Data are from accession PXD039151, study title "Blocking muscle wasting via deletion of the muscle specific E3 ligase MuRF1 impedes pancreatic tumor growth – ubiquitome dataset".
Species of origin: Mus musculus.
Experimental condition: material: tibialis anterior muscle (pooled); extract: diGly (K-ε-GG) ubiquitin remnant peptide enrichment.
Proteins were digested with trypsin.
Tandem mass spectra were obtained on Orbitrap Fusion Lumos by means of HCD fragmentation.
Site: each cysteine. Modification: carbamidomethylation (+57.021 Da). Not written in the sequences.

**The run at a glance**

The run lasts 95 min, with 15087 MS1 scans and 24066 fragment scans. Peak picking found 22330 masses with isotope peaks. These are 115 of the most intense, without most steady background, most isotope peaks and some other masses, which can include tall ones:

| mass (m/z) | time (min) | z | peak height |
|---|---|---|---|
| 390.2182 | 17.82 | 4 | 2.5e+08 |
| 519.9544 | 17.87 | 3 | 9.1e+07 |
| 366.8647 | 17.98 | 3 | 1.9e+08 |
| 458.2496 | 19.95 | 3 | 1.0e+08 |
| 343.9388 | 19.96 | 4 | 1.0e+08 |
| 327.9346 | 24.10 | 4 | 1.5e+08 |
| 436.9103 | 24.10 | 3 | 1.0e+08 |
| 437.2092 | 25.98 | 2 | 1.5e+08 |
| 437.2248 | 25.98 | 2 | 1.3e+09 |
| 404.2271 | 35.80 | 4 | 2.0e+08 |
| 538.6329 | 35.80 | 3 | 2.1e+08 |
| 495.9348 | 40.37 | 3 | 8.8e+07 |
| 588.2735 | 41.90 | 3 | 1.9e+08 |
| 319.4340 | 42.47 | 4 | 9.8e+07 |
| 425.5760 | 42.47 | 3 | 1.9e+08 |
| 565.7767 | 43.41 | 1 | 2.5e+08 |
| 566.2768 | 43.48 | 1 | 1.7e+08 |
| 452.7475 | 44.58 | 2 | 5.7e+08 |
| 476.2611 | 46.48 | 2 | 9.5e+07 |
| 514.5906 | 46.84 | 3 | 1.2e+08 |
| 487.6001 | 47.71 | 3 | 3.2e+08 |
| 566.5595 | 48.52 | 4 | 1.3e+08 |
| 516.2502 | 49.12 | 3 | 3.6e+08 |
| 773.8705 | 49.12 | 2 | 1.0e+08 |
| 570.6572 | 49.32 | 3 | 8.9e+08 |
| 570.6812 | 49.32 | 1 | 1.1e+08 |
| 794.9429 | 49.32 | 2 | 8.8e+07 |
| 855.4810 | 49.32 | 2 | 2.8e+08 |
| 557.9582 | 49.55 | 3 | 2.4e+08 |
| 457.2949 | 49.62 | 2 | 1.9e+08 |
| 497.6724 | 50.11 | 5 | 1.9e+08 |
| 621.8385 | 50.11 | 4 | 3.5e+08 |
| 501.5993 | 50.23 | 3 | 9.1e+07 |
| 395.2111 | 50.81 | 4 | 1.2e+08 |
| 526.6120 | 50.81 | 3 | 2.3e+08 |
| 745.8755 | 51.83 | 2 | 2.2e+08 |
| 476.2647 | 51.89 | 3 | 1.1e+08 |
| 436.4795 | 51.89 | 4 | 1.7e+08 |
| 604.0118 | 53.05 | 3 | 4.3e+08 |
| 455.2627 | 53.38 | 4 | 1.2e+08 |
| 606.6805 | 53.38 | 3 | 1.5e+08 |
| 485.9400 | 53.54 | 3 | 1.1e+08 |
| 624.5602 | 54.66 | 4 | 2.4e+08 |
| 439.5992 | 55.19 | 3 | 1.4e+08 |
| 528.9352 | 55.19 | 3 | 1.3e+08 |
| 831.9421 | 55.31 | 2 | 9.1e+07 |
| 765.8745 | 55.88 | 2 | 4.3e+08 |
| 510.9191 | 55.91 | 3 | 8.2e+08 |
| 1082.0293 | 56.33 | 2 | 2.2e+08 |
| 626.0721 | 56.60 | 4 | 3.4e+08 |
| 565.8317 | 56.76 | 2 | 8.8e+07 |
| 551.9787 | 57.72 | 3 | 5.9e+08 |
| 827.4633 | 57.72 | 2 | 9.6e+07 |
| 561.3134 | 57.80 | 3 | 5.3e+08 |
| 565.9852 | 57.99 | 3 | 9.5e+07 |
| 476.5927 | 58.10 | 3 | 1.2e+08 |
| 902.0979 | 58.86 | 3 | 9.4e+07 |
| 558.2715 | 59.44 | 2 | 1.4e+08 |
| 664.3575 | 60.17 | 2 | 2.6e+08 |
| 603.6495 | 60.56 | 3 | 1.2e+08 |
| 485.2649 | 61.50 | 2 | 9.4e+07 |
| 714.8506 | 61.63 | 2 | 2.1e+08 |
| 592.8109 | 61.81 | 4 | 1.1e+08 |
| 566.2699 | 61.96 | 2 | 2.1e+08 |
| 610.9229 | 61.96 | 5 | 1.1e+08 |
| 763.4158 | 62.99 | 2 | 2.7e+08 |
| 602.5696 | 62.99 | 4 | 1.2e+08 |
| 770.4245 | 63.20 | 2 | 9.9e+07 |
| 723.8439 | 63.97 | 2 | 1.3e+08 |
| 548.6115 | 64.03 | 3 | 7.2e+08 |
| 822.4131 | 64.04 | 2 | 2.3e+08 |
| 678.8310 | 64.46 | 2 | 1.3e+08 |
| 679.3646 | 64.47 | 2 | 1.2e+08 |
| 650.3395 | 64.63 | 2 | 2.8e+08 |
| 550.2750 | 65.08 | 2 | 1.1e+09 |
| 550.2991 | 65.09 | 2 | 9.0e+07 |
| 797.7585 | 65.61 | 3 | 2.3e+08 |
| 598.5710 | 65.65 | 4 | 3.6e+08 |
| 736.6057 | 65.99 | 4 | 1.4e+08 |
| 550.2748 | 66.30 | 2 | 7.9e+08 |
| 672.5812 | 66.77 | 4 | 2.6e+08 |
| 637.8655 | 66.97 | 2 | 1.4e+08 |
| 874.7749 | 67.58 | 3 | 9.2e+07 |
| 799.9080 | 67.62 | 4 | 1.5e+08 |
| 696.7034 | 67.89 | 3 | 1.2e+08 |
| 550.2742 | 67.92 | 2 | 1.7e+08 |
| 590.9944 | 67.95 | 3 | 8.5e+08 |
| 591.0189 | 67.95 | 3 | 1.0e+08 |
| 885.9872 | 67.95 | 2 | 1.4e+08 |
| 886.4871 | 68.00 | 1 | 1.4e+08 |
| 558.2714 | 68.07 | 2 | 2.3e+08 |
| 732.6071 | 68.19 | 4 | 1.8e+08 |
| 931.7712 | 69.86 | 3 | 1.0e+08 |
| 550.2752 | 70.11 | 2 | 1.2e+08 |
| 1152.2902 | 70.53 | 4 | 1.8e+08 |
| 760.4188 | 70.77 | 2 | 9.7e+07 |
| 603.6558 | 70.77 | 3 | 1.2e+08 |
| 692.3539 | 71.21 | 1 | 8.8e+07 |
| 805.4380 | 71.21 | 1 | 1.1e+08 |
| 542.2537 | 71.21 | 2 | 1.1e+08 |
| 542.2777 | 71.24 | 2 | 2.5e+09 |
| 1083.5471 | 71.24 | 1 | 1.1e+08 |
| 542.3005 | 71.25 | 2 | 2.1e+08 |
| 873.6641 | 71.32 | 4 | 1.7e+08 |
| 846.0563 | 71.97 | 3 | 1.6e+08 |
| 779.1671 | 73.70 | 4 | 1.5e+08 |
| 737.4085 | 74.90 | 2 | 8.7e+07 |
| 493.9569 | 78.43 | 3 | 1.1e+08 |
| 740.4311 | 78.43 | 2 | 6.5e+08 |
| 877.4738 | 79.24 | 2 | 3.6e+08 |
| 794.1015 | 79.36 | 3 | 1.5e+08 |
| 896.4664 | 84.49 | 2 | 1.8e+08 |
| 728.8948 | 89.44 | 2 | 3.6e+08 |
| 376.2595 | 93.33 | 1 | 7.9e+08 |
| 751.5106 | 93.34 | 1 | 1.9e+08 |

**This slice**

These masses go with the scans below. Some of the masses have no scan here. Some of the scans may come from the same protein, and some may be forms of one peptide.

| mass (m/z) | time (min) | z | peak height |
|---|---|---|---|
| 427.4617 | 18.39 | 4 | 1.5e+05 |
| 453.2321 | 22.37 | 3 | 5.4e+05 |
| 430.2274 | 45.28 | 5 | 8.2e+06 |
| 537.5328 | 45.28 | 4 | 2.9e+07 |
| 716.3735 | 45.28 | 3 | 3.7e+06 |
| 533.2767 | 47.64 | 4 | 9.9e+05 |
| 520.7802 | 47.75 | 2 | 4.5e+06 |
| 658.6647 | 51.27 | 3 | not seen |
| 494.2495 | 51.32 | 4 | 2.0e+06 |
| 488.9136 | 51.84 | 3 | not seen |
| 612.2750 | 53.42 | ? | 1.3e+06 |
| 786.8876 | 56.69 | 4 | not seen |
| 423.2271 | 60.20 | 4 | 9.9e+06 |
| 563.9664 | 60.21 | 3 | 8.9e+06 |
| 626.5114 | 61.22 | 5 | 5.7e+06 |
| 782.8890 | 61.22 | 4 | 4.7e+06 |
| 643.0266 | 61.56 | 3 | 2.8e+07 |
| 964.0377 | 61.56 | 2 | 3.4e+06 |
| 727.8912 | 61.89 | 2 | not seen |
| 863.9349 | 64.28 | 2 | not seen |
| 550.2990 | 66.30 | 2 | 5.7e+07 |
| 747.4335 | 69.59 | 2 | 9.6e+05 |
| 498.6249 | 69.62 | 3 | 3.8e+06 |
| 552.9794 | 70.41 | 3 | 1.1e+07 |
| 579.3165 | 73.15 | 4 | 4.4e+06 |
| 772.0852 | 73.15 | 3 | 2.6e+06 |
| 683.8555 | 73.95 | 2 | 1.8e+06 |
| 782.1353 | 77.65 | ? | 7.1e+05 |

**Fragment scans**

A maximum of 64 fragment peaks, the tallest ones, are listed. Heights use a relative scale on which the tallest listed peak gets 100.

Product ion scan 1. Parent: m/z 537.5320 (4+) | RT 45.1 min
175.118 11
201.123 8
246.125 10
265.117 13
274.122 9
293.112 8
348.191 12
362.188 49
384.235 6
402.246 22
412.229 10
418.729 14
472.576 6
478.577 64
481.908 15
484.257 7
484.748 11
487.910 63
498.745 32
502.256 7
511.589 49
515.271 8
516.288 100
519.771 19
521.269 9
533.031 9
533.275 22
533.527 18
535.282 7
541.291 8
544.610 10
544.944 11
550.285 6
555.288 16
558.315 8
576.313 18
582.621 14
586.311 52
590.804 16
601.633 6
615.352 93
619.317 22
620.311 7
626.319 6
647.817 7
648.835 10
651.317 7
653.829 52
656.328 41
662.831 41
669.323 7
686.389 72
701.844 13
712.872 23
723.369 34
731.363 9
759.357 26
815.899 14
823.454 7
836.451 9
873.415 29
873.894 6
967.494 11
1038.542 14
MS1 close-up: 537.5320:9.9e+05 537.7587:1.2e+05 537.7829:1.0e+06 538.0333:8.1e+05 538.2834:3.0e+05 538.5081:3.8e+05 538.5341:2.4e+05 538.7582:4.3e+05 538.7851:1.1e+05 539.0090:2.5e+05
Ranked matches: {"RINMAHLCIAGSHAVNGVAR": "near certain, 99%"}
Source protein: Glycogen phosphorylase, muscle form (Pygm, Q9WUB3)
Annotated peaks: y5+ 516.288, y6+ 615.352, y7+ 686.389, b13+++ 487.910, b5+ 586.311, b12-H2O++ 653.829, b6++ 362.188, b14+++ 511.589, b12++ 662.831, y13++ 656.328, b6+ 723.369, b8++ 498.745, y14++ 712.872, y4+ 402.246, precursor-NH3++++ 533.275, b11++ 619.317, y11++ 519.771, precursor-NH3++++ isotope 533.527, y12++ 576.313, b10++ 590.804, b9++ 555.288, b7++ 418.729, y11+ 1038.542, b16+++ 582.621, y1+ 175.118, y16+++ 544.944, y10+ 967.494, y8++ 412.229, b15+++ 544.610, int. LC-CO 246.125, int. LC 274.122, y15+++ 521.269, b13++ 731.363, b7+ 836.451, precursor-H2O++++ 533.031, b4+ 515.271, a5+ 558.315, y10++ 484.257, y8+ 823.454, y13-NH3++ 647.817, b17+++ 601.633, b3+ 384.235

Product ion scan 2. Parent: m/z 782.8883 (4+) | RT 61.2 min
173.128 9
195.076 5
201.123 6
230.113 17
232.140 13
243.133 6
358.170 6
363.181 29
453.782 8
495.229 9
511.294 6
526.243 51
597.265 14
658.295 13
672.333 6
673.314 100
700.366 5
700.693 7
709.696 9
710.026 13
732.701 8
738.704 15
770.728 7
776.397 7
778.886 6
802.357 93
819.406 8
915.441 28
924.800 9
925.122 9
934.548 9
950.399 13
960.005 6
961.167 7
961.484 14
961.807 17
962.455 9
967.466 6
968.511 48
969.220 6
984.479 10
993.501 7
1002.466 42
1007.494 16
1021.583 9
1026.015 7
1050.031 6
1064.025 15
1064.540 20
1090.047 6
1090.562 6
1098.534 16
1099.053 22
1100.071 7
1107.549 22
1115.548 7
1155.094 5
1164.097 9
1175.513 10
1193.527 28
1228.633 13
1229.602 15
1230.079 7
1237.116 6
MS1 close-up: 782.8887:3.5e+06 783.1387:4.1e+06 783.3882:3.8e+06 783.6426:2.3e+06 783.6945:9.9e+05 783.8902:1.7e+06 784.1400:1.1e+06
Ranked matches: {"TQQHYYEKDPKRIYYLSLEFYMGR": "near certain, 99%"}
Source protein: Glycogen phosphorylase, muscle form (Pygm, Q9WUB3)
Annotated peaks: y5+ 673.314, y6+ 802.357, y4+ 526.243, y15++ 968.511, y8+ 1002.466, y3+ 363.181, b9+ 1193.527, y7+ 915.441, b17++ 1107.549, b17-NH3++ 1099.053, b2+ 230.113, b15++ 1007.494, y9-NH3+ 1098.534, b17+++ 738.704, b16++ 1064.025, b9++ 597.265, b7+ 950.399, b19++ 1228.633, b16+++ isotope 710.026, b5+ 658.295, y2+ 232.140, b9-H2O+ 1175.513, y8-H2O+ 984.479, b16+++ 709.696, int. LS-CO 173.128, b4+ 495.229, b18++ 1164.097, b19+++ 819.406, y9+ 1115.548, b18+++ 776.397, y16++ 1026.015, b12-H2O++ 778.886, y15-NH3++ 960.005, int. LE 243.133, b3+ 358.170, int. LS 201.123, b18-H2O++ 1155.094

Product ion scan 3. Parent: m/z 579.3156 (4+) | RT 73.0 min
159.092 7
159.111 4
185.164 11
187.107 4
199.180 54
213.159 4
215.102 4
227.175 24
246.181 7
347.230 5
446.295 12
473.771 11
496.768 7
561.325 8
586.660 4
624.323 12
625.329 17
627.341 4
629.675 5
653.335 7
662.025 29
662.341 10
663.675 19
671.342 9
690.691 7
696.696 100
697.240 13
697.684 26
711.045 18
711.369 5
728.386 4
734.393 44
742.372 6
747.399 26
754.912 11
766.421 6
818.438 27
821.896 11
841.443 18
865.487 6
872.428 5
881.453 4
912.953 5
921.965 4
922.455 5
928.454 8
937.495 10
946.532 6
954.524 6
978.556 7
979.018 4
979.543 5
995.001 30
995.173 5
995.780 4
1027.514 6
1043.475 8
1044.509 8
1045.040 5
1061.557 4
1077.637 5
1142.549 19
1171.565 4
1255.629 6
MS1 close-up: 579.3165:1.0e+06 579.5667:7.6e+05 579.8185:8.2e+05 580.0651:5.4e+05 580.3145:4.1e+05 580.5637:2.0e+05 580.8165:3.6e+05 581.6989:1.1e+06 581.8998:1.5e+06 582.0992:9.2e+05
Ranked matches: {"ILVDLERLDWDKAWDVTVK": "near certain, 99%"}
Source protein: Glycogen phosphorylase, muscle form (Pygm, Q9WUB3)
Annotated peaks: y17+++ 696.696, a2+ 199.180, y18+++ 734.393, y16++ 995.001, y7+ 818.438, y6+ 747.399, b2+ 227.175, y16+++ 663.675, y15+++ 625.329, y4+ 446.295, y10++ 624.323, int. LV-CO 185.164, y8++ 473.771, y15++ 937.495, y5+ 561.325, y2+ 246.181, immonium W 159.092, y8+ 946.532, y3+ 347.230, y14-NH3++ 872.428, int. LV 213.159, int. VD-CO 187.107, int. VD 215.102, y9+ 1061.557, b10++ 627.341

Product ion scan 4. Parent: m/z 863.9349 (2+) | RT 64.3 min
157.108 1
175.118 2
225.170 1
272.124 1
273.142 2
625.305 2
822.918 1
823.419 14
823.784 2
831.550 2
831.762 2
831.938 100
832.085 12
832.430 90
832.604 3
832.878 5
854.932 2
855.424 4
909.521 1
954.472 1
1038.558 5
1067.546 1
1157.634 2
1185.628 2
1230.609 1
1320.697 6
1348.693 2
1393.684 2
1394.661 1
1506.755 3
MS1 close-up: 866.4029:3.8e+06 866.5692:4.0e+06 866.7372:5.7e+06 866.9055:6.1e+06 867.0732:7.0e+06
Ranked matches: {"RIYYLSLEFYM(ox)GR": "very likely, 90%"}
Source protein: Glycogen phosphorylase, muscle form (Pygm, Q9WUB3) (or a close relative)
Annotated peaks: precursor-CH4SO++ 831.938, a10+ 1320.697, b8+ 1038.558, precursor-NH3++ 855.424, y12-CH4SO+ 1506.755, b9+ 1185.628, a9+ 1157.634, y11-CH4SO+ 1393.684, y5-CH4SO+ 625.305, b10+ 1348.693, precursor-H2O++ 854.932, y1+ 175.118, y8-CH4SO+ 954.472, y1-H2O+ 157.108, b7+ 909.521, y9-CH4SO+ 1067.546, y10-CH4SO+ 1230.609

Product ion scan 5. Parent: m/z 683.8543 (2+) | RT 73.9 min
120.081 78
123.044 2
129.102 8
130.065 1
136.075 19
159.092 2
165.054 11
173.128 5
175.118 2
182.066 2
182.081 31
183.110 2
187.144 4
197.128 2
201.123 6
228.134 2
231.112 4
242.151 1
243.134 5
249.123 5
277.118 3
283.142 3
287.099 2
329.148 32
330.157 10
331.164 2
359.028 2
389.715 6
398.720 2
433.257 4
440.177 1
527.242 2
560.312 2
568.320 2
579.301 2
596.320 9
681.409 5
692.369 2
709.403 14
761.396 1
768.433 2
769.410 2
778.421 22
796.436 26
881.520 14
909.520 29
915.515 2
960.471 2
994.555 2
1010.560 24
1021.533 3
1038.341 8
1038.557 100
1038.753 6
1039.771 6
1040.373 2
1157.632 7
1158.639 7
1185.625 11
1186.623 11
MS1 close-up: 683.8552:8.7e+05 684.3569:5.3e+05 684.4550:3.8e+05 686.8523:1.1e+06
Against scan 4, the neutral mass is about 360.16 Da lighter. Shared peaks include scan 4's b7+, b8+ and b9+.
Ranked matches: {"RIYYLSLEFY": "near certain, 99%"}
Source protein: Glycogen phosphorylase, muscle form (Pygm, Q9WUB3) (or a close relative)
Annotated peaks: b8+ 1038.557, immonium F 120.081, y2+ 329.148, y1+ 182.081, b7+ 909.520, b6+ 796.436, a8+ 1010.560, b6-H2O+ 778.421, immonium Y 136.075, b5+ 709.403, a7+ 881.520, b9+ isotope 1186.623, b9+ 1185.625, b4+ 596.320, a9+ isotope 1158.639, a9+ 1157.632, b6-H2O++ 389.715, int. LS 201.123, int. EF-CO 249.123, a5+ 681.409, int. LE 243.134, int. LS-CO 173.128, b3+ 433.257, b8-NH3+ 1021.533, int. EF 277.118, b6++ 398.720, a4+ 568.320, b4-NH3+ 579.301, b5-NH3+ 692.369, y3-H2O+ 440.177

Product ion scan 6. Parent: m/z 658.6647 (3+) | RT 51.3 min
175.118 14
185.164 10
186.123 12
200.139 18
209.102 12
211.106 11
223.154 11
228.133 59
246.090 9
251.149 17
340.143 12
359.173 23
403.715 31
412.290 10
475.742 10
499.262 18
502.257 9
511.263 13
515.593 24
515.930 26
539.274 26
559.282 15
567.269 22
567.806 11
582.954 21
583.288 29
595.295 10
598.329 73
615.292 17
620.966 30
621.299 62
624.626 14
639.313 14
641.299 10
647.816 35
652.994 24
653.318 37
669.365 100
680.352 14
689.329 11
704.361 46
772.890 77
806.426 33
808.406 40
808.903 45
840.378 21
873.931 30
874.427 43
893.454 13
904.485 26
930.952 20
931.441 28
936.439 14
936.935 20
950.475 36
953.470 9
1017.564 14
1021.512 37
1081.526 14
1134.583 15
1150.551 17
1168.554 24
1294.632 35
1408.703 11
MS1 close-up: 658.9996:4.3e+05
Ranked matches: {"INMAHLCIAGSHAVN(-nh3)GVAR": "likely, 70%"}
Source protein: Glycogen phosphorylase, muscle form (Pygm, Q9WUB3), if the peptide is right
Annotated peaks: y7+ 669.365, y15++ 772.890, y6+ 598.329, y18+++ isotope 621.299, b2+ 228.133, y14++ 704.361, y16++ isotope 808.903, y17++ isotope 874.427, y16++ 808.406, b12++ 653.318, y11+ 1021.512, y10+ 950.475, y13+ 1294.632, y13++ 647.816, y8+ 806.426, y8++ 403.715, y18+++ 620.966, y17++ 873.931, y17+++ isotope 583.288, a5+ 539.274, precursor-NH3+++ 652.994, b11+ 1168.554, b3+ 359.173, b5+ 567.269, b7+ 840.378, y17+++ 582.954, y18++ 930.952, y5+ 499.262, a2+ 200.139, b11-H2O+ 1150.551, int. HL 251.149, y12-NH3++ 559.282, y12+ 1134.583, y13-NH3++ 639.313, b6+ 680.352, y1+ 175.118, b8-NH3+ 936.439, b10+ 1081.526, y9+ 893.454, y11++ 511.263, int. AH 209.102, int. MAH 340.143, int. HL-CO 223.154, y12++ 567.806, b2-NH3+ 211.106, y10++ 475.742, int. NM 246.090, b8+ 953.470, y11-H2O++ 502.257

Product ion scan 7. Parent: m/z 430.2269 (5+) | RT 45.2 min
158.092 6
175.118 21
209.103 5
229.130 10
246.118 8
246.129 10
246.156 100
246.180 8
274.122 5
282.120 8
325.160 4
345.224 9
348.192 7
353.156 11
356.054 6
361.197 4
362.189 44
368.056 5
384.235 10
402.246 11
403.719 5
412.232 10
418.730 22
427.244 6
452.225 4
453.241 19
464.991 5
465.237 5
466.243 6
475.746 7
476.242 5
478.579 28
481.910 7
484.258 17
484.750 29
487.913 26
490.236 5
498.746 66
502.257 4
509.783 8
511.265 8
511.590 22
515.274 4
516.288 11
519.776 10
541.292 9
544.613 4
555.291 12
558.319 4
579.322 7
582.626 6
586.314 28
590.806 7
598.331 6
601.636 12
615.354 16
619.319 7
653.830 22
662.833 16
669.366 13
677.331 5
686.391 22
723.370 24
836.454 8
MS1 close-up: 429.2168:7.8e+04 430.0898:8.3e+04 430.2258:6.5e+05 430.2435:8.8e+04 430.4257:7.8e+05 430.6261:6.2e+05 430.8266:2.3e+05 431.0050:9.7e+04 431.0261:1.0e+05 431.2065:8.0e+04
The same neutral mass as scan 1, at another charge and at about the same time. The peaks in common include that scan's y1+, y4+, y5+, y6+, y7+, y8++, y10++ and y11++.
Ranked matches: {"RINMAHLCIAGSHAVNGVAR": "near certain, 99%"}
Source protein: Glycogen phosphorylase, muscle form (Pygm, Q9WUB3)
Annotated peaks: y2+ 246.156, b8++ 498.746, b6++ 362.189, b5+ 586.314, b13+++ 487.913, b6+ 723.370, b7++ 418.730, b14+++ 511.590, b12-H2O++ 653.830, y7+ 686.391, y1+ 175.118, y10++ 484.258, b12++ 662.833, y6+ 615.354, y7-NH3+ 669.366, b9++ 555.291, b17+++ 601.636, y5+ 516.288, y4+ 402.246, int. AGSH 353.156, b3+ 384.235, y2-NH3+ 229.130, y8++ 412.232, int. LC-CO 246.129, y11++ 519.776, y3+ 345.224, y11-NH3++ 511.265, int. GSH 282.120, b7+ 836.454, b11++ 619.319, y10-NH3++ 475.746, b10++ 590.806, y6-NH3+ 598.331, y1-NH3+ 158.092, b16+++ 582.626, b8-NH3++ 490.236, y8-NH3++ 403.719, int. AH 209.103, int. LC 274.122, b4+ 515.274, b15+++ 544.613, a5+ 558.319

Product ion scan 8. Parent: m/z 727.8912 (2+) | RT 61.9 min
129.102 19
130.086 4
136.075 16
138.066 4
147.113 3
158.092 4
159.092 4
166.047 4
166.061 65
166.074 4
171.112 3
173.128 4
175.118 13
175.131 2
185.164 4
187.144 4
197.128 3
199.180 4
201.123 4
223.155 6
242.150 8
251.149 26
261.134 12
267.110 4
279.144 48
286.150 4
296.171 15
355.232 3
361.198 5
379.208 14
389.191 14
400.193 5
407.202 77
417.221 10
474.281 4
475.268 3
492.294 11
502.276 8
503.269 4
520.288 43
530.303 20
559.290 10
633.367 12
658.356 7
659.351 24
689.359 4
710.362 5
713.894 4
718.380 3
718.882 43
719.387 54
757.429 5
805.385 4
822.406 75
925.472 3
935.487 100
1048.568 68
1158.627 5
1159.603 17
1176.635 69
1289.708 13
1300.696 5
Ranked matches: {"(fo)-HLQIIYEINQR": "very likely, 90%"}
Source protein: Glycogen phosphorylase, muscle form (Pygm, Q9WUB3)
Annotated peaks: y7+ 935.487, b3+ 407.202, y6+ 822.406, y9+ 1176.635, y8+ 1048.568, b1+ 166.061, precursor-H2O++ isotope 719.387, b2+ 279.144, precursor-H2O++ 718.882, b4+ 520.288, a2+ 251.149, y5+ 659.351, y4+ 530.303, y9-NH3+ 1159.603, immonium Y 136.075, a3+ 379.208, b3-H2O+ 389.191, y10+ 1289.708, y1+ 175.118, b2-H2O+ 261.134, b5+ 633.367, a4+ 492.294, y3+ 417.221, int. LQ 242.150, b4-H2O+ 502.276, y9-H2O+ 1158.627, y3-NH3+ 400.193, y6-NH3+ 805.385, y2-NH3+ 286.150, y1-NH3+ 158.092, a1+ 138.066, b7+ 925.472, int. LQI 355.232

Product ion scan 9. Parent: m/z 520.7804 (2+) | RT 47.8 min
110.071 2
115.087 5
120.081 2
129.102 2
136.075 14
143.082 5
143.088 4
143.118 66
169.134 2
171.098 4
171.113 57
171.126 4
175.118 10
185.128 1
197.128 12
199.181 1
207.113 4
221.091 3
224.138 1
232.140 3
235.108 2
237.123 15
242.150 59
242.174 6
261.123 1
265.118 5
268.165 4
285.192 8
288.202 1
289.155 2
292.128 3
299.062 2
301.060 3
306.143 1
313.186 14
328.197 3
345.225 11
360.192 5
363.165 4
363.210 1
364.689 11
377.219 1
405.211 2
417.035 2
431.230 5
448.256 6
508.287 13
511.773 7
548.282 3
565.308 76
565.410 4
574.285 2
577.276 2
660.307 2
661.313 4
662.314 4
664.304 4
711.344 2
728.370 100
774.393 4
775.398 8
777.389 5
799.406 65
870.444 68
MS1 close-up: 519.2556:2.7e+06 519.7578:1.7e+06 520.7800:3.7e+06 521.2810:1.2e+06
Ranked matches: {"GLAAYGYGIR": "near certain, 99%"}
Source protein: Glycogen phosphorylase, muscle form (Pygm, Q9WUB3) (or a close relative)
Annotated peaks: y6+ 728.370, y5+ 565.308, y8+ 870.444, a2+ 143.118, y7+ 799.406, b3+ 242.150, b2+ 171.113, b4+ 313.186, immonium Y 136.075, y4+ 508.287, y3+ 345.225, y6++ 364.689, y1+ 175.118, a4+ 285.192, precursor-H2O++ 511.773, int. AA-CO 115.087, int. AA 143.082, int. AAYG 363.165, int. AY-CO 207.113, y3-NH3+ 328.197, int. AYG 292.128, y5-NH3+ 548.282, int. YG 221.091, y6-NH3+ 711.344, int. AY 235.108, y2+ 288.202, int. LA 185.128, int. AAY 306.143, b3-H2O+ 224.138

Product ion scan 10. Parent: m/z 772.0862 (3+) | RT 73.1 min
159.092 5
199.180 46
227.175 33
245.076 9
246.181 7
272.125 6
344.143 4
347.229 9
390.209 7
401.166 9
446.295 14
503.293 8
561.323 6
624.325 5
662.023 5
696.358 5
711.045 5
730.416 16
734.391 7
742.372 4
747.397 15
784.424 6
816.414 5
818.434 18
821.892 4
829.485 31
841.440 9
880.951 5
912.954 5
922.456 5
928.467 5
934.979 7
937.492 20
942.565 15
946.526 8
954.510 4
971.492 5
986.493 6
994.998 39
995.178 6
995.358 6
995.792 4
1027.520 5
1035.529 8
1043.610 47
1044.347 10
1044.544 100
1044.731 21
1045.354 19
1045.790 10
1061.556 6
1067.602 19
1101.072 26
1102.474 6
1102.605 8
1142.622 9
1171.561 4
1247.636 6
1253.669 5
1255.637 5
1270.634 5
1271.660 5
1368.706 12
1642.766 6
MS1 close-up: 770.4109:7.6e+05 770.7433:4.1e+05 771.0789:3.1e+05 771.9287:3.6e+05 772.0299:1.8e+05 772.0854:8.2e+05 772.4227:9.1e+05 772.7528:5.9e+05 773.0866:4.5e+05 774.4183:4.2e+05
The same neutral mass as scan 3, in a different charge state and at about the same time. Recurring here: that scan's y6+, y7+, y8+, y9+, y10++, y15++, y16++ and y18+++.
Ranked matches: {"ILVDLERLDWDKAWDVTVK": "near certain, 99%"}
Source protein: Glycogen phosphorylase, muscle form (Pygm, Q9WUB3)
Annotated peaks: y17++ 1044.544, a2+ 199.180, y16++ 994.998, b2+ 227.175, y18++ 1101.072, y15++ 937.492, b9+ 1067.602, y7+ 818.434, y6+ 747.397, y4+ 446.295, b11+ 1368.706, y3+ 347.229, y8+ 946.526, y17-H2O++ 1035.529, b15++ 934.979, y18+++ 734.391, y2+ 246.181, b13++ 784.424, y10+ 1247.636, y9+ 1061.556, y5+ 561.323, y16-NH3++ 986.493, y10++ 624.325, immonium W 159.092, y14++ 880.951, b10+ 1253.669

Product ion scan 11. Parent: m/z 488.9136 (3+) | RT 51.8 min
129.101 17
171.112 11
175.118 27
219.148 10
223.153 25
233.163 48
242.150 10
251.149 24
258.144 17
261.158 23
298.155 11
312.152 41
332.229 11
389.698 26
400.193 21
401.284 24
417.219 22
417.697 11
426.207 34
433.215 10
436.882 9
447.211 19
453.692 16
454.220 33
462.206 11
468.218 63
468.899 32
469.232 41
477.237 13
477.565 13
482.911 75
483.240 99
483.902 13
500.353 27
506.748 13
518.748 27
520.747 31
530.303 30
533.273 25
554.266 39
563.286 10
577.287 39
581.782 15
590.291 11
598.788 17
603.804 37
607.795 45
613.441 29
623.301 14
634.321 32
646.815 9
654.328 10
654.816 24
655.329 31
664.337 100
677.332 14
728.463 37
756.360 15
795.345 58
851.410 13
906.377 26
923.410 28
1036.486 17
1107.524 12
Relative to scan 8, the neutral mass is about 9.95 Da heavier. The peaks in common include that scan's y1+, y3+ and y4+.
Ranked matches: {"HLQIIYEINQR + a calcium ion in place of two protons (+37.947 Da) (site open)": "very likely, 90%"}
Source protein: Glycogen phosphorylase, muscle form (Pygm, Q9WUB3)
Annotated peaks: y10++ 664.337, precursor-NH3+++ 483.240, precursor-H2O+++ 482.911, b7++ 468.218, y9++ 607.795, y10-H2O++ 655.329, y4+ 530.303, y1+ 175.118, a2+ 223.153, b2+ 251.149, y3+ 417.219, y3-NH3+ 400.193, y9-H2O++ 598.788, b9++ 581.782

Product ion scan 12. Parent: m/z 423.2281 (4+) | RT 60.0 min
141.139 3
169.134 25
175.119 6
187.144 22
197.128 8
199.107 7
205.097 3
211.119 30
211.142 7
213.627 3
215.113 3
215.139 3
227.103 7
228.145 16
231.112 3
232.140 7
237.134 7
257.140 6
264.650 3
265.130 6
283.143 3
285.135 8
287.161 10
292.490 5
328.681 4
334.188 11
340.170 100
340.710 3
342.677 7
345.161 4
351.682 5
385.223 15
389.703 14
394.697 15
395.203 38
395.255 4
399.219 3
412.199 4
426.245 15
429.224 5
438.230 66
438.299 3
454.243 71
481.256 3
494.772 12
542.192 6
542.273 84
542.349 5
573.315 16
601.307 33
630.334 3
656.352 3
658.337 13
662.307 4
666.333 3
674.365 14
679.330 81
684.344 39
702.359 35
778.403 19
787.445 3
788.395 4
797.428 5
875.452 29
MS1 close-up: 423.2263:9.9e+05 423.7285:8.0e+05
Ranked matches: {"ARPEFTLPVHFYGR": "near certain, 99%"}
Source protein: Glycogen phosphorylase, muscle form (Pygm, Q9WUB3)
Annotated peaks: y5++ 340.170, y4+ 542.273, y5+ 679.330, b4+ 454.243, y7++ 438.230, b6-H2O+ 684.344, y3+ 395.203, b6+ 702.359, b5+ 601.307, b2-NH3+ 211.119, y7+ 875.452, int. PV-CO 169.134, int. TL-CO 187.144, y6+ 778.403, b2+ 228.145, a5+ 573.315, a4+ 426.245, a6+ 674.365, y6++ 389.703, y8++ 494.772, int. PVH 334.188, int. HF 285.135, int. PV 197.128, int. LP 211.142, int. PE 227.103, int. VH 237.134, y2+ 232.140, b6-H2O++ 342.677, int. PE-CO 199.107, y1+ 175.119, int. HF-CO 257.140, y7+++ 292.490, b6++ 351.682, b7-H2O+ 797.428, y5-NH3+ 662.307, int. TL 215.139, int. PVHF 481.256, b7-H2O++ 399.219, y2-NH3+ 215.113

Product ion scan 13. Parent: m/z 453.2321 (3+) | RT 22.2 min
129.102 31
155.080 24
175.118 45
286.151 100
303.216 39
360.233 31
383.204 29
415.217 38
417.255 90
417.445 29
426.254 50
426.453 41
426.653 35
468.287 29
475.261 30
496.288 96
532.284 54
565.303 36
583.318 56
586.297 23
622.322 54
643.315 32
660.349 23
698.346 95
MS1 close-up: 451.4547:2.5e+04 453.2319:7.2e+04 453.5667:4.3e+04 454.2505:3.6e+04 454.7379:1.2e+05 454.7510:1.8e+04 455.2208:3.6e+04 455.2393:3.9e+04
Ranked matches: {"(ac)-SRPLSDQDK(gg)R": "near certain, 99%"}
Source protein: Glycogen phosphorylase, muscle form (Pygm, Q9WUB3)
Annotated peaks: b2+ 286.151, b4+ 496.288, b6+ 698.346, y2+ 417.255, b5+ 583.318, y3+ 532.284, y1+ 175.118, b5-H2O+ 565.303, y4-NH3+ 643.315, b3+ 383.204, y4+ 660.349

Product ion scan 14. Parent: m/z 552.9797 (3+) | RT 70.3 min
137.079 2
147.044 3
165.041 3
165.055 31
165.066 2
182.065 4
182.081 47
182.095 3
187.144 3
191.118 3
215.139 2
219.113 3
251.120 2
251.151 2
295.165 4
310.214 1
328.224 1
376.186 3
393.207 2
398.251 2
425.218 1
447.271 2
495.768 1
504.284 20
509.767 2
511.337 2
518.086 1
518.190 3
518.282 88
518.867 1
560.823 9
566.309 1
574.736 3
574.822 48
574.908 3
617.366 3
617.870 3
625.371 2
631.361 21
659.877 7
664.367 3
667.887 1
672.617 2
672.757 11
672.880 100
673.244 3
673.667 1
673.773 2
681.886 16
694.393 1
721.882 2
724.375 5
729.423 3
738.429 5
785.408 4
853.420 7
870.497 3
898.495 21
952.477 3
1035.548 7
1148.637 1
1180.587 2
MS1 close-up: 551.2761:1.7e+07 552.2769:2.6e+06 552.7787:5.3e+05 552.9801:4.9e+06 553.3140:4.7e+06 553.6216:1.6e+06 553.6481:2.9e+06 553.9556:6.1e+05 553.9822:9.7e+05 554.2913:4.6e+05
Ranked matches: {"RQLLNCLHIITLY": "near certain, 99%"}
Source protein: Glycogen phosphorylase, muscle form (Pygm, Q9WUB3) (or a close relative)
Annotated peaks: b11-H2O++ 672.880, b8++ 518.282, b9++ 574.822, y1+ 182.081, b7+ 898.495, b10++ 631.361, b11++ 681.886, b8+ 1035.548, b12++ 738.429, y2+ 295.165, b6+ 785.408, a7+ 870.497, int. IT-CO 187.144, b12-H2O++ 729.423, b3-NH3++ 191.118, b6++ 393.207, b4+ 511.337, b3+ 398.251, int. LH 251.151, int. IT 215.139, b5+ 625.371, b8-NH3++ 509.767, int. IIT-H2O 310.214, b9-NH3++ 566.309, b9+ 1148.637, int. IIT 328.224

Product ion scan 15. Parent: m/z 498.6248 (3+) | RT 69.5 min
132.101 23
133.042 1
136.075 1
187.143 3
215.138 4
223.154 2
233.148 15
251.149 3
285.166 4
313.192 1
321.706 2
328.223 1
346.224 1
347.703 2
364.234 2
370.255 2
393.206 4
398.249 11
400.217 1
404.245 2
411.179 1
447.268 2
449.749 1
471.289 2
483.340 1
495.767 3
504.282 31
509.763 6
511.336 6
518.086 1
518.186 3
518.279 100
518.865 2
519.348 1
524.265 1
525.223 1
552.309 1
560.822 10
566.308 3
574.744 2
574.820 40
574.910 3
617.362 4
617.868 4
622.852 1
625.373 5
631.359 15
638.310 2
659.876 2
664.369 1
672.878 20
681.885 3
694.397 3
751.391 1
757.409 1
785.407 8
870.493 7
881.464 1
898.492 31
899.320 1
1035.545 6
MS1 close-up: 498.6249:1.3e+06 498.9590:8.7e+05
Compared with scan 14, this peptide measures about 163.06 Da lighter. Recurring here: that scan's b6+, b6++, b7+, b8+, b8++, b9++, b10++ and b11++. Moved by the same mass: scan 14's y2+ to 132.101 (y1+ here).
Ranked matches: {"RQLLNCLHIITL": "near certain, 99%"}
Source protein: Glycogen phosphorylase, muscle form (Pygm, Q9WUB3) (or a close relative)
Annotated peaks: b8++ 518.279, b9++ 574.820, b7+ 898.492, y1+ 132.101, b11-H2O++ 672.878, y2+ 233.148, b10++ 631.359, b3+ 398.249, b6+ 785.407, a7+ 870.493, b8+ 1035.545, b4+ 511.336, b8-NH3++ 509.763, b5+ 625.373, b6++ 393.206, b2+ 285.166, y2-H2O+ 215.138, b11++ 681.885, int. LH 251.149, b9-NH3++ 566.308, int. LH-CO 223.154, a3+ 370.255, int. LHI 364.234, b10-NH3++ 622.852, int. CLH 411.179, a4+ 483.340, int. NCLH 525.223, y6-H2O++ 346.224, b7++ 449.749, immonium C(cam) 133.042, b5++ 313.192, int. CLHI 524.265, b7-NH3+ 881.464, y3-H2O+ 328.223, a6+ 757.409

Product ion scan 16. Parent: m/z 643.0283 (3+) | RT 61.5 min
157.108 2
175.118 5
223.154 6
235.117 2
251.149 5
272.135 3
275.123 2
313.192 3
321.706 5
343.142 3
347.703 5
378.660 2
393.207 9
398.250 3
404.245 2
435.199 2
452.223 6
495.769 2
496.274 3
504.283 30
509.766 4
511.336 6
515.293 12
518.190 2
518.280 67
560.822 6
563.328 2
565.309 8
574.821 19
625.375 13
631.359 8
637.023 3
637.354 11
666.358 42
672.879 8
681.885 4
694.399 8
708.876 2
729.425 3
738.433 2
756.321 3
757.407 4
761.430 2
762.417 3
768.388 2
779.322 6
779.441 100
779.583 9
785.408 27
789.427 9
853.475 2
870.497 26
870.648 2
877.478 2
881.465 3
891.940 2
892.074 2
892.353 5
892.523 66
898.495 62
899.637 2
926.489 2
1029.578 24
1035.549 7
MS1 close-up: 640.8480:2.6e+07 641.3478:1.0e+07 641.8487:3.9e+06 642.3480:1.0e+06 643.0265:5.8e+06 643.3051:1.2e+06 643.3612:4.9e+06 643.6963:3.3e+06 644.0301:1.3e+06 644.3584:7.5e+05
Relative to scan 14, this peptide measures about 270.15 Da heavier. Shared peaks include scan 14's b6++, b7+, b8+, b8++, b9++, b10++, b11++ and b12++. Moved by the same mass: that scan's y1+ to 452.223 (y3+ here), y2+ to 565.309 (y4+ here).
Ranked matches: {"RQLLNCLHIITLYNR": "near certain, 99%"}
Source protein: Glycogen phosphorylase, muscle form (Pygm, Q9WUB3) (or a close relative)
Annotated peaks: y6+ 779.441, b8++ 518.280, y7+ 892.523, b7+ 898.495, y5+ 666.358, b6+ 785.408, a7+ 870.497, y8+ 1029.578, b9++ 574.821, b5+ 625.375, y8++ 515.293, precursor-NH3+++ 637.354, b6++ 393.207, b10++ 631.359, b11-H2O++ 672.879, y4+ 565.309, b8+ 1035.549, b4+ 511.336, y3+ 452.223, int. LH-CO 223.154, int. LH 251.149, y1+ 175.118, a6+ 757.407, b11++ 681.885, b8-NH3++ 509.766, b5++ 313.192, b7-NH3+ 881.465, b3+ 398.250, y2-NH3+ 272.135, y6-NH3+ 762.417, precursor-H2O+++ 637.023, b12-H2O++ 729.425, y3-NH3+ 435.199, y14-NH3++ 877.478, y6-H2O+ 761.430, b6-NH3+ 768.388, y9-NH3++ 563.328, y11++ 708.876, b12++ 738.433, y1-H2O+ 157.108

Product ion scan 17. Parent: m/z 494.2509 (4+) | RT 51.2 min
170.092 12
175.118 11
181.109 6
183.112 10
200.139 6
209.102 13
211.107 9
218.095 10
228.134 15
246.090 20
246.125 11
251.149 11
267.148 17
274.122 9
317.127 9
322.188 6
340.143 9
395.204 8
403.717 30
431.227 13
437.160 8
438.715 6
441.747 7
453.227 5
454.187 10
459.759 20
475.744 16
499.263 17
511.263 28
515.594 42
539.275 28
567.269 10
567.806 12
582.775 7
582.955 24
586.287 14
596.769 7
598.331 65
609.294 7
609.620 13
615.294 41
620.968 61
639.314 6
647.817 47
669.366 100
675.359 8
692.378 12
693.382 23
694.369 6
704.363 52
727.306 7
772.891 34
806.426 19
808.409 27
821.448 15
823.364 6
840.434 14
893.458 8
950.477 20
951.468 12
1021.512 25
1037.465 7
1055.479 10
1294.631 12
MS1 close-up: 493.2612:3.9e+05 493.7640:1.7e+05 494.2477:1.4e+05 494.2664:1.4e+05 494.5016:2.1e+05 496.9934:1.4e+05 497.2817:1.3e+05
Ranked matches: {"INMAHLCIAGSHAVN(-nh3)GVAR": "likely, 70%"}
Source protein: Glycogen phosphorylase, muscle form (Pygm, Q9WUB3), if the peptide is right
Annotated peaks: y7+ 669.366, y6+ 598.331, y18+++ 620.968, y14++ 704.363, y13++ 647.817, y15+++ 515.594, y15++ 772.891, y8++ 403.717, y11++ 511.263, y16+++ 539.275, y16++ 808.409, y11+ 1021.512, y17+++ 582.955, y10+ 950.477, int. NM 246.090, y8+ 806.426, y5+ 499.263, y10++ 475.744, b2+ 228.134, int. AH 209.102, y13+ 1294.631, y12++ 567.806, int. HL 251.149, int. LC-CO 246.125, y1+ 175.118, b5+ 567.269, int. NM-CO 218.095, int. NMAH 454.187, int. LC 274.122, int. MAH 340.143, int. NMA 317.127, b2-NH3+ 211.107, y9+ 893.458, y8-NH3++ 395.204, b7-NH3+ 823.364, int. AHL 322.188, a2+ 200.139, int. AH-CO 181.109, y9-NH3++ 438.715, int. MAHL 453.227

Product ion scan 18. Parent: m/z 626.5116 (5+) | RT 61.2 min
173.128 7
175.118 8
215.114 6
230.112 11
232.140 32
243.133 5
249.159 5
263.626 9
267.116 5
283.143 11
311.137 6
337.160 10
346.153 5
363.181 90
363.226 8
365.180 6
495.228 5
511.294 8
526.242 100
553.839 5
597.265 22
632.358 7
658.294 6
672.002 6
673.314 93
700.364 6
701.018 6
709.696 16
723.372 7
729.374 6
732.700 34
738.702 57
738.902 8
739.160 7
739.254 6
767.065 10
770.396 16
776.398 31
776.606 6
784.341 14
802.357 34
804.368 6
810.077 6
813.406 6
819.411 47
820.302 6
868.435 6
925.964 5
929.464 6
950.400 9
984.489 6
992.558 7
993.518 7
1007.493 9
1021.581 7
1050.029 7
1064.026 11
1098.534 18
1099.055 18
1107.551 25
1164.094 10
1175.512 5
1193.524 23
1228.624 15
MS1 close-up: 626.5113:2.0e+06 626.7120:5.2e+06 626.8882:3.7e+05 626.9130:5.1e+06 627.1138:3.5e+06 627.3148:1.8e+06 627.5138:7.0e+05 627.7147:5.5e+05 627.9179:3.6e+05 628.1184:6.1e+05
Same neutral mass as scan 2, in a different charge state and at about the same time. The peaks in common include scan 2's b18+++, b19++, b19+++, y2+, y3+, y4+, y5+ and y6+.
Ranked matches: {"TQQHYYEKDPKRIYYLSLEFYMGR": "near certain, 99%"}
Source protein: Glycogen phosphorylase, muscle form (Pygm, Q9WUB3)
Annotated peaks: y4+ 526.242, y5+ 673.314, y3+ 363.181, b17+++ 738.702, b19+++ 819.411, y6+ 802.357, y2+ 232.140, b18+++ 776.398, b17++ 1107.551, b9+ 1193.524, b9++ 597.265, y9-NH3+ 1098.534, b16+++ 709.696, b19++ 1228.624, y6-H2O+ 784.341, int. FY-CO 283.143, b2+ 230.112, b16++ 1064.026, y5++ 337.160, b18++ 1164.094, y4++ 263.626, b15++ 1007.493, b7+ 950.400, y1+ 175.118, b20+++ 868.435, b5+ 658.294, int. FY 311.137, b15+++ 672.002, y2-NH3+ 215.114, y3-NH3+ 346.153, b9-H2O+ 1175.512, b14++ 925.964, int. LE 243.133, b4+ 495.228

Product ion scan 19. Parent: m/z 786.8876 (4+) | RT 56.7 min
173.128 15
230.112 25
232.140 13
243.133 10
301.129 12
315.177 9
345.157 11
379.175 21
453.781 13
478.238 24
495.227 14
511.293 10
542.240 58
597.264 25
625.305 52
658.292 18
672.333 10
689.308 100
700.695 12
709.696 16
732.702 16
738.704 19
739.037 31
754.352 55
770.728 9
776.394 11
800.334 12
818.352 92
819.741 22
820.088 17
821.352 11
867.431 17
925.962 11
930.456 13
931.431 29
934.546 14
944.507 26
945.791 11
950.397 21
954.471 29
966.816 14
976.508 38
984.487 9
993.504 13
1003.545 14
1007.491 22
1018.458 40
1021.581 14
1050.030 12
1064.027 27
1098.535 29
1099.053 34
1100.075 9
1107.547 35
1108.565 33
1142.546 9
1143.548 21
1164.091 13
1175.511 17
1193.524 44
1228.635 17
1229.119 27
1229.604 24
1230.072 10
Compared with scan 2, this peptide measures about 16.00 Da heavier. Shared peaks include that scan's b15++, b16++, b16+++, b17++, b17+++, b18++, b18+++ and y2+. Moved by the same mass: that scan's y3+ to 379.175, y4+ to 542.240, y5+ to 689.308, y6+ to 818.352, y7+ to 931.431.
Ranked matches: {"TQQHYYEKDPKRIYYLSLEFYM(ox)GR": "near certain, 99%"}
Source protein: Glycogen phosphorylase, muscle form (Pygm, Q9WUB3)
Annotated peaks: y5+ 689.308, y6+ 818.352, y4+ 542.240, y6-CH4SO+ 754.352, y5-CH4SO+ 625.305, b9+ 1193.524, y8+ 1018.458, y15++ 976.508, b17++ 1107.547, b17-NH3++ 1099.053, b17+++ isotope 739.037, y7+ 931.431, b17-H2O++ 1098.535, y8-CH4SO+ 954.471, b16++ 1064.027, y15-CH4SO++ 944.507, b2+ 230.112, b9++ 597.264, y4-CH4SO+ 478.238, b15++ 1007.491, y3+ 379.175, b7+ 950.397, b17+++ 738.704, b5+ 658.292, b9-H2O+ 1175.511, y7-CH4SO+ 867.431, b16+++ 709.696, b4+ 495.227, b18++ 1164.091, y2+ 232.140, int. HY 301.129, y6-H2O+ 800.334, y5++ 345.157, b6+ 821.352, b14++ 925.962, b18+++ 776.394, int. LE 243.133, y3-CH4SO+ 315.177

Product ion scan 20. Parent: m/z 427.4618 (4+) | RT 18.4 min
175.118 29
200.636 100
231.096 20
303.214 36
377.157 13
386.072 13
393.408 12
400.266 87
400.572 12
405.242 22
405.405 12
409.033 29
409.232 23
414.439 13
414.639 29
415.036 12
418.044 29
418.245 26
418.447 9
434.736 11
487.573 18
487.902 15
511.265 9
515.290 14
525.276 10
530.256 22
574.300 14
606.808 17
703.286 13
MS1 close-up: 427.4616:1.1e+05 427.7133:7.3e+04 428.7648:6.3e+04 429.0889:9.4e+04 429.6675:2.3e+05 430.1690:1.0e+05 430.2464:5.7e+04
Ranked matches: {"TQQHYYEK(gg)DPKR": "near certain, 99%"}
Source protein: Glycogen phosphorylase, muscle form (Pygm, Q9WUB3)
Annotated peaks: y3++ 200.636, y3+ 400.266, y2+ 303.214, y1+ 175.118, y8++ 606.808, y4+ 515.290, y6-H2O++ 434.736, y7++ 525.276

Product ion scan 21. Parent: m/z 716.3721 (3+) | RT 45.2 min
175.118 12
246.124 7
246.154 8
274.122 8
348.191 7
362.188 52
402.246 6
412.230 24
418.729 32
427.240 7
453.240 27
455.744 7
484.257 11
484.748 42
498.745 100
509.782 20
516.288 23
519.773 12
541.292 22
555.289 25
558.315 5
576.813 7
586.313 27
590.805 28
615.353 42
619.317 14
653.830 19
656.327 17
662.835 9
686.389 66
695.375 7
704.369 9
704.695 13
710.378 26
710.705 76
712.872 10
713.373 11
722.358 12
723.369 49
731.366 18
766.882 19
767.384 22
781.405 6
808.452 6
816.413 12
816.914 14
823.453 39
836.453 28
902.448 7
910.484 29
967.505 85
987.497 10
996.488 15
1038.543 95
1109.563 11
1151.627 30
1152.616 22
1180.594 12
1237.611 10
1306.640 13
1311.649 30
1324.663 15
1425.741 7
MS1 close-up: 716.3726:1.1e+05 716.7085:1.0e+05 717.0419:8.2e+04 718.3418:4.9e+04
The same neutral mass as scan 7, in a different charge state and at about the same time. The peaks in common include scan 7's y2+, y4+, y5+, y6+, y7+, y8++, y10++ and y11++.
Ranked matches: {"RINMAHLCIAGSHAVNGVAR": "near certain, 99%"}
Source protein: Glycogen phosphorylase, muscle form (Pygm, Q9WUB3)
Annotated peaks: b8++ 498.745, y11+ 1038.543, y10+ 967.505, precursor-NH3+++ 710.705, y7+ 686.389, b6++ 362.188, b6+ 723.369, y6+ 615.353, y8+ 823.453, b7++ 418.729, y12+ 1151.627, y13+ 1311.649, y9+ 910.484, b7+ 836.453, b10++ 590.805, b5+ 586.313, precursor-H2O+++ 710.378, b9++ 555.289, y8++ 412.230, y5+ 516.288, a10+ 1152.616, b14++ isotope 767.384, b14++ 766.882, b12-H2O++ 653.830, b13++ 731.366, y13++ 656.327, b12+ 1324.663, b8+ 996.488, b11++ 619.317, y16++ 816.914, b12-H2O+ 1306.640, b10+ 1180.594, b13-H2O++ 722.358, y1+ 175.118, y11++ 519.773, b15++ 816.413, y10++ 484.257, b9+ 1109.563, y14++ isotope 713.373, y14++ 712.872, y19-NH3++ 987.497, b11+ 1237.611, b12++ 662.835, y14-NH3++ 704.369, y2+ 246.154, int. LC 274.122, y9++ 455.744, a6+ 695.375, int. LC-CO 246.124, y4+ 402.246, y15++ 781.405, a5+ 558.315

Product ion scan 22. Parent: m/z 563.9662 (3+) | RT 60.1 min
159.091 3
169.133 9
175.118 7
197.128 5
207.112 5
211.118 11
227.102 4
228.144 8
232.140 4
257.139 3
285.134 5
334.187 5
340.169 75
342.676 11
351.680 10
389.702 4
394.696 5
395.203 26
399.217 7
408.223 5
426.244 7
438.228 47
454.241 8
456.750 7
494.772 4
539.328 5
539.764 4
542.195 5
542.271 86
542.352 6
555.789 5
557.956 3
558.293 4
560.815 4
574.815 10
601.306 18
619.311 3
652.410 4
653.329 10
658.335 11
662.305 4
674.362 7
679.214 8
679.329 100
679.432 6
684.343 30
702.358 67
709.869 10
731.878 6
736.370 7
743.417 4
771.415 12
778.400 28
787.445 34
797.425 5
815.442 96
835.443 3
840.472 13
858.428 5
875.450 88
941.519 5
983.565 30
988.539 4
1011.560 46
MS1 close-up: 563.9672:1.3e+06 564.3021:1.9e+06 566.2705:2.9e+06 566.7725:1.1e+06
Same neutral mass as scan 12, at another charge and at about the same time. Recurring here: that scan's y4+, y5+, y5++, y6+, y6++, y7+, y7++ and y8++.
Ranked matches: {"ARPEFTLPVHFYGR": "near certain, 99%"}
Source protein: Glycogen phosphorylase, muscle form (Pygm, Q9WUB3)
Annotated peaks: y5+ 679.329, b7+ 815.442, y7+ 875.450, y4+ 542.271, y5++ 340.169, b6+ 702.358, y7++ 438.228, b9+ 1011.560, a7+ 787.445, a9+ 983.565, b6-H2O+ 684.343, y6+ 778.400, y3+ 395.203, b5+ 601.306, b6-H2O++ 342.676, b2-NH3+ 211.118, b10++ 574.815, b6++ 351.680, int. PV-CO 169.133, b4+ 454.241, b2+ 228.144, a6+ 674.362, b7-H2O++ 399.217, a4+ 426.244, b8++ 456.750, y1+ 175.118, y12++ 731.878, b7-H2O+ 797.425, b7++ 408.223, int. HF 285.134, int. PVH 334.187, y7-NH3+ 858.428, int. PV 197.128, y8+ 988.539, y8++ 494.772, y5-NH3+ 662.305, int. PE 227.102, y2+ 232.140, y6++ 389.702, precursor-NH3+++ 558.293, precursor-H2O+++ 557.956, int. HF-CO 257.139

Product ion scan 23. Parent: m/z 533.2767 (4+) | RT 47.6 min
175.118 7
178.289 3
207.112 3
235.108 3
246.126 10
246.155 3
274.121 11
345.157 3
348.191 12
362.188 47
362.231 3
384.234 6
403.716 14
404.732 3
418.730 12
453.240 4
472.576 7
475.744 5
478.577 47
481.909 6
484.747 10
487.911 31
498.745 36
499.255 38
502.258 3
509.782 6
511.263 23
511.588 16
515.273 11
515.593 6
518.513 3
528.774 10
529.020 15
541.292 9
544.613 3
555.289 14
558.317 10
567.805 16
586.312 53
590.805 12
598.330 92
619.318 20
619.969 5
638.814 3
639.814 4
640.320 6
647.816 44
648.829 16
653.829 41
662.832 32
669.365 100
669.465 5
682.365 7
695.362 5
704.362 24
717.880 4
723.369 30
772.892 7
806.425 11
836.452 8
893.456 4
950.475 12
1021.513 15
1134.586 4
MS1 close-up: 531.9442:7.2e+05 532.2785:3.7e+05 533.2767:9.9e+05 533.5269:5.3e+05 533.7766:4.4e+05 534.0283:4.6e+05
Relative to scan 21, this peptide measures about 17.02 Da lighter. Recurring here: scan 21's b7++, b8++, b9++, b10++, b11++, b12++, y1+ and y2+. Moved by the same mass, divided by the ion's charge: that scan's y6+ to 598.330, y7+ to 669.365, y8+ to 806.425, y8++ to 403.716, y9+ to 893.456.
Ranked matches: {"RINMAHLCIAGSHAVN(-nh3)GVAR": "likely, 70%"}
Source protein: Glycogen phosphorylase, muscle form (Pygm, Q9WUB3), if the peptide is right
Annotated peaks: y7+ 669.365, y6+ 598.330, b5+ 586.312, b6++ 362.188, y13++ 647.816, b12-H2O++ 653.829, y5+ 499.255, b8++ 498.745, b12++ 662.832, b13+++ 487.911, b6+ 723.369, y14++ 704.362, y11++ 511.263, b11++ 619.318, y12++ 567.805, b14+++ 511.588, y11+ 1021.513, precursor-NH3++++ 529.020, b9++ 555.289, y8++ 403.716, b10++ 590.805, y10+ 950.475, b7++ 418.730, int. LC 274.121, y8+ 806.425, b4+ 515.273, precursor-H2O++++ 528.774, a5+ 558.317, int. LC-CO 246.126, b7+ 836.452, y1+ 175.118, y15++ 772.892, b3+ 384.234, y15+++ 515.593, y10++ 475.744, y14-H2O++ 695.362, y9+ 893.456, y12+ 1134.586, b15+++ 544.613, int. CIA 345.157, y11-H2O++ 502.258, y13-H2O++ 638.814, y2+ 246.155

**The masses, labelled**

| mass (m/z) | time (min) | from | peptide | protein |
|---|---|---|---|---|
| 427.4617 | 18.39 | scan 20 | TQQHYYEK(gg)DPKR | Pygm |
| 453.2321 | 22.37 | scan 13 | (ac)-SRPLSDQDK(gg)R | Pygm |
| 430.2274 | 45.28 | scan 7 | RINMAHLCIAGSHAVNGVAR | Pygm |
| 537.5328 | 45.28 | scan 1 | RINMAHLCIAGSHAVNGVAR | Pygm |
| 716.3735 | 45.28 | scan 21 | RINMAHLCIAGSHAVNGVAR | Pygm |
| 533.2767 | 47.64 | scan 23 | RINMAHLCIAGSHAVN(-nh3)GVAR (uncertain) | Pygm, if the peptide is right |
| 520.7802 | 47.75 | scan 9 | GLAAYGYGIR | Pygm (or a close relative) |
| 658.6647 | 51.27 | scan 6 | INMAHLCIAGSHAVN(-nh3)GVAR (uncertain) | Pygm, if the peptide is right |
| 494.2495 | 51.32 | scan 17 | INMAHLCIAGSHAVN(-nh3)GVAR (uncertain) | Pygm, if the peptide is right |
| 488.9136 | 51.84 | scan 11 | HLQIIYEINQR, carrying a calcium ion in place of two protons (+37.947 Da) at an undetermined site | Pygm |
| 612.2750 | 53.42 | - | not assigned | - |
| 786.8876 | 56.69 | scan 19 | TQQHYYEKDPKRIYYLSLEFYM(ox)GR | Pygm |
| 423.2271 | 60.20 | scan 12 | ARPEFTLPVHFYGR | Pygm |
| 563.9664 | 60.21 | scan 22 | ARPEFTLPVHFYGR | Pygm |
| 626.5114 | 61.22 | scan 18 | TQQHYYEKDPKRIYYLSLEFYMGR | Pygm |
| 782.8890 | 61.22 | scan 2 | TQQHYYEKDPKRIYYLSLEFYMGR | Pygm |
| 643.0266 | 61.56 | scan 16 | RQLLNCLHIITLYNR | Pygm (or a close relative) |
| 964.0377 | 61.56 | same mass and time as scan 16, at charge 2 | RQLLNCLHIITLYNR | Pygm (or a close relative) |
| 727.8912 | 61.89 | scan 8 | (fo)-HLQIIYEINQR | Pygm |
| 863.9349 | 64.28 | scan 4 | RIYYLSLEFYM(ox)GR | Pygm (or a close relative) |
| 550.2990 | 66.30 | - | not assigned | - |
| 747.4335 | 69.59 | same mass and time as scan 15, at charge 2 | RQLLNCLHIITL | Pygm (or a close relative) |
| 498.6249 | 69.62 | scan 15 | RQLLNCLHIITL | Pygm (or a close relative) |
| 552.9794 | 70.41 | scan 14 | RQLLNCLHIITLY | Pygm (or a close relative) |
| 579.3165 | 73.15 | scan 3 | ILVDLERLDWDKAWDVTVK | Pygm |
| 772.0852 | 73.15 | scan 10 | ILVDLERLDWDKAWDVTVK | Pygm |
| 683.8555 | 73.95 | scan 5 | RIYYLSLEFY | Pygm (or a close relative) |
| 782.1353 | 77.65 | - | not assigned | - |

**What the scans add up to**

- Scans 1, 2, 3, 4, 5, 7, 8, 9, 10, 11, 12, 13, 14, 15, 16, 18, 19, 20, 21 and 22: 13 peptides of Glycogen phosphorylase, muscle form (Pygm, Q9WUB3). These scans cover residues 2-11, 71-94, 152-161, 193-206, 353-371, 400-410, 439-458 and 576-590 of its 842 residues. 6 of the peptides could also come from a close relative. Scans 6, 17 and 23 may belong here too.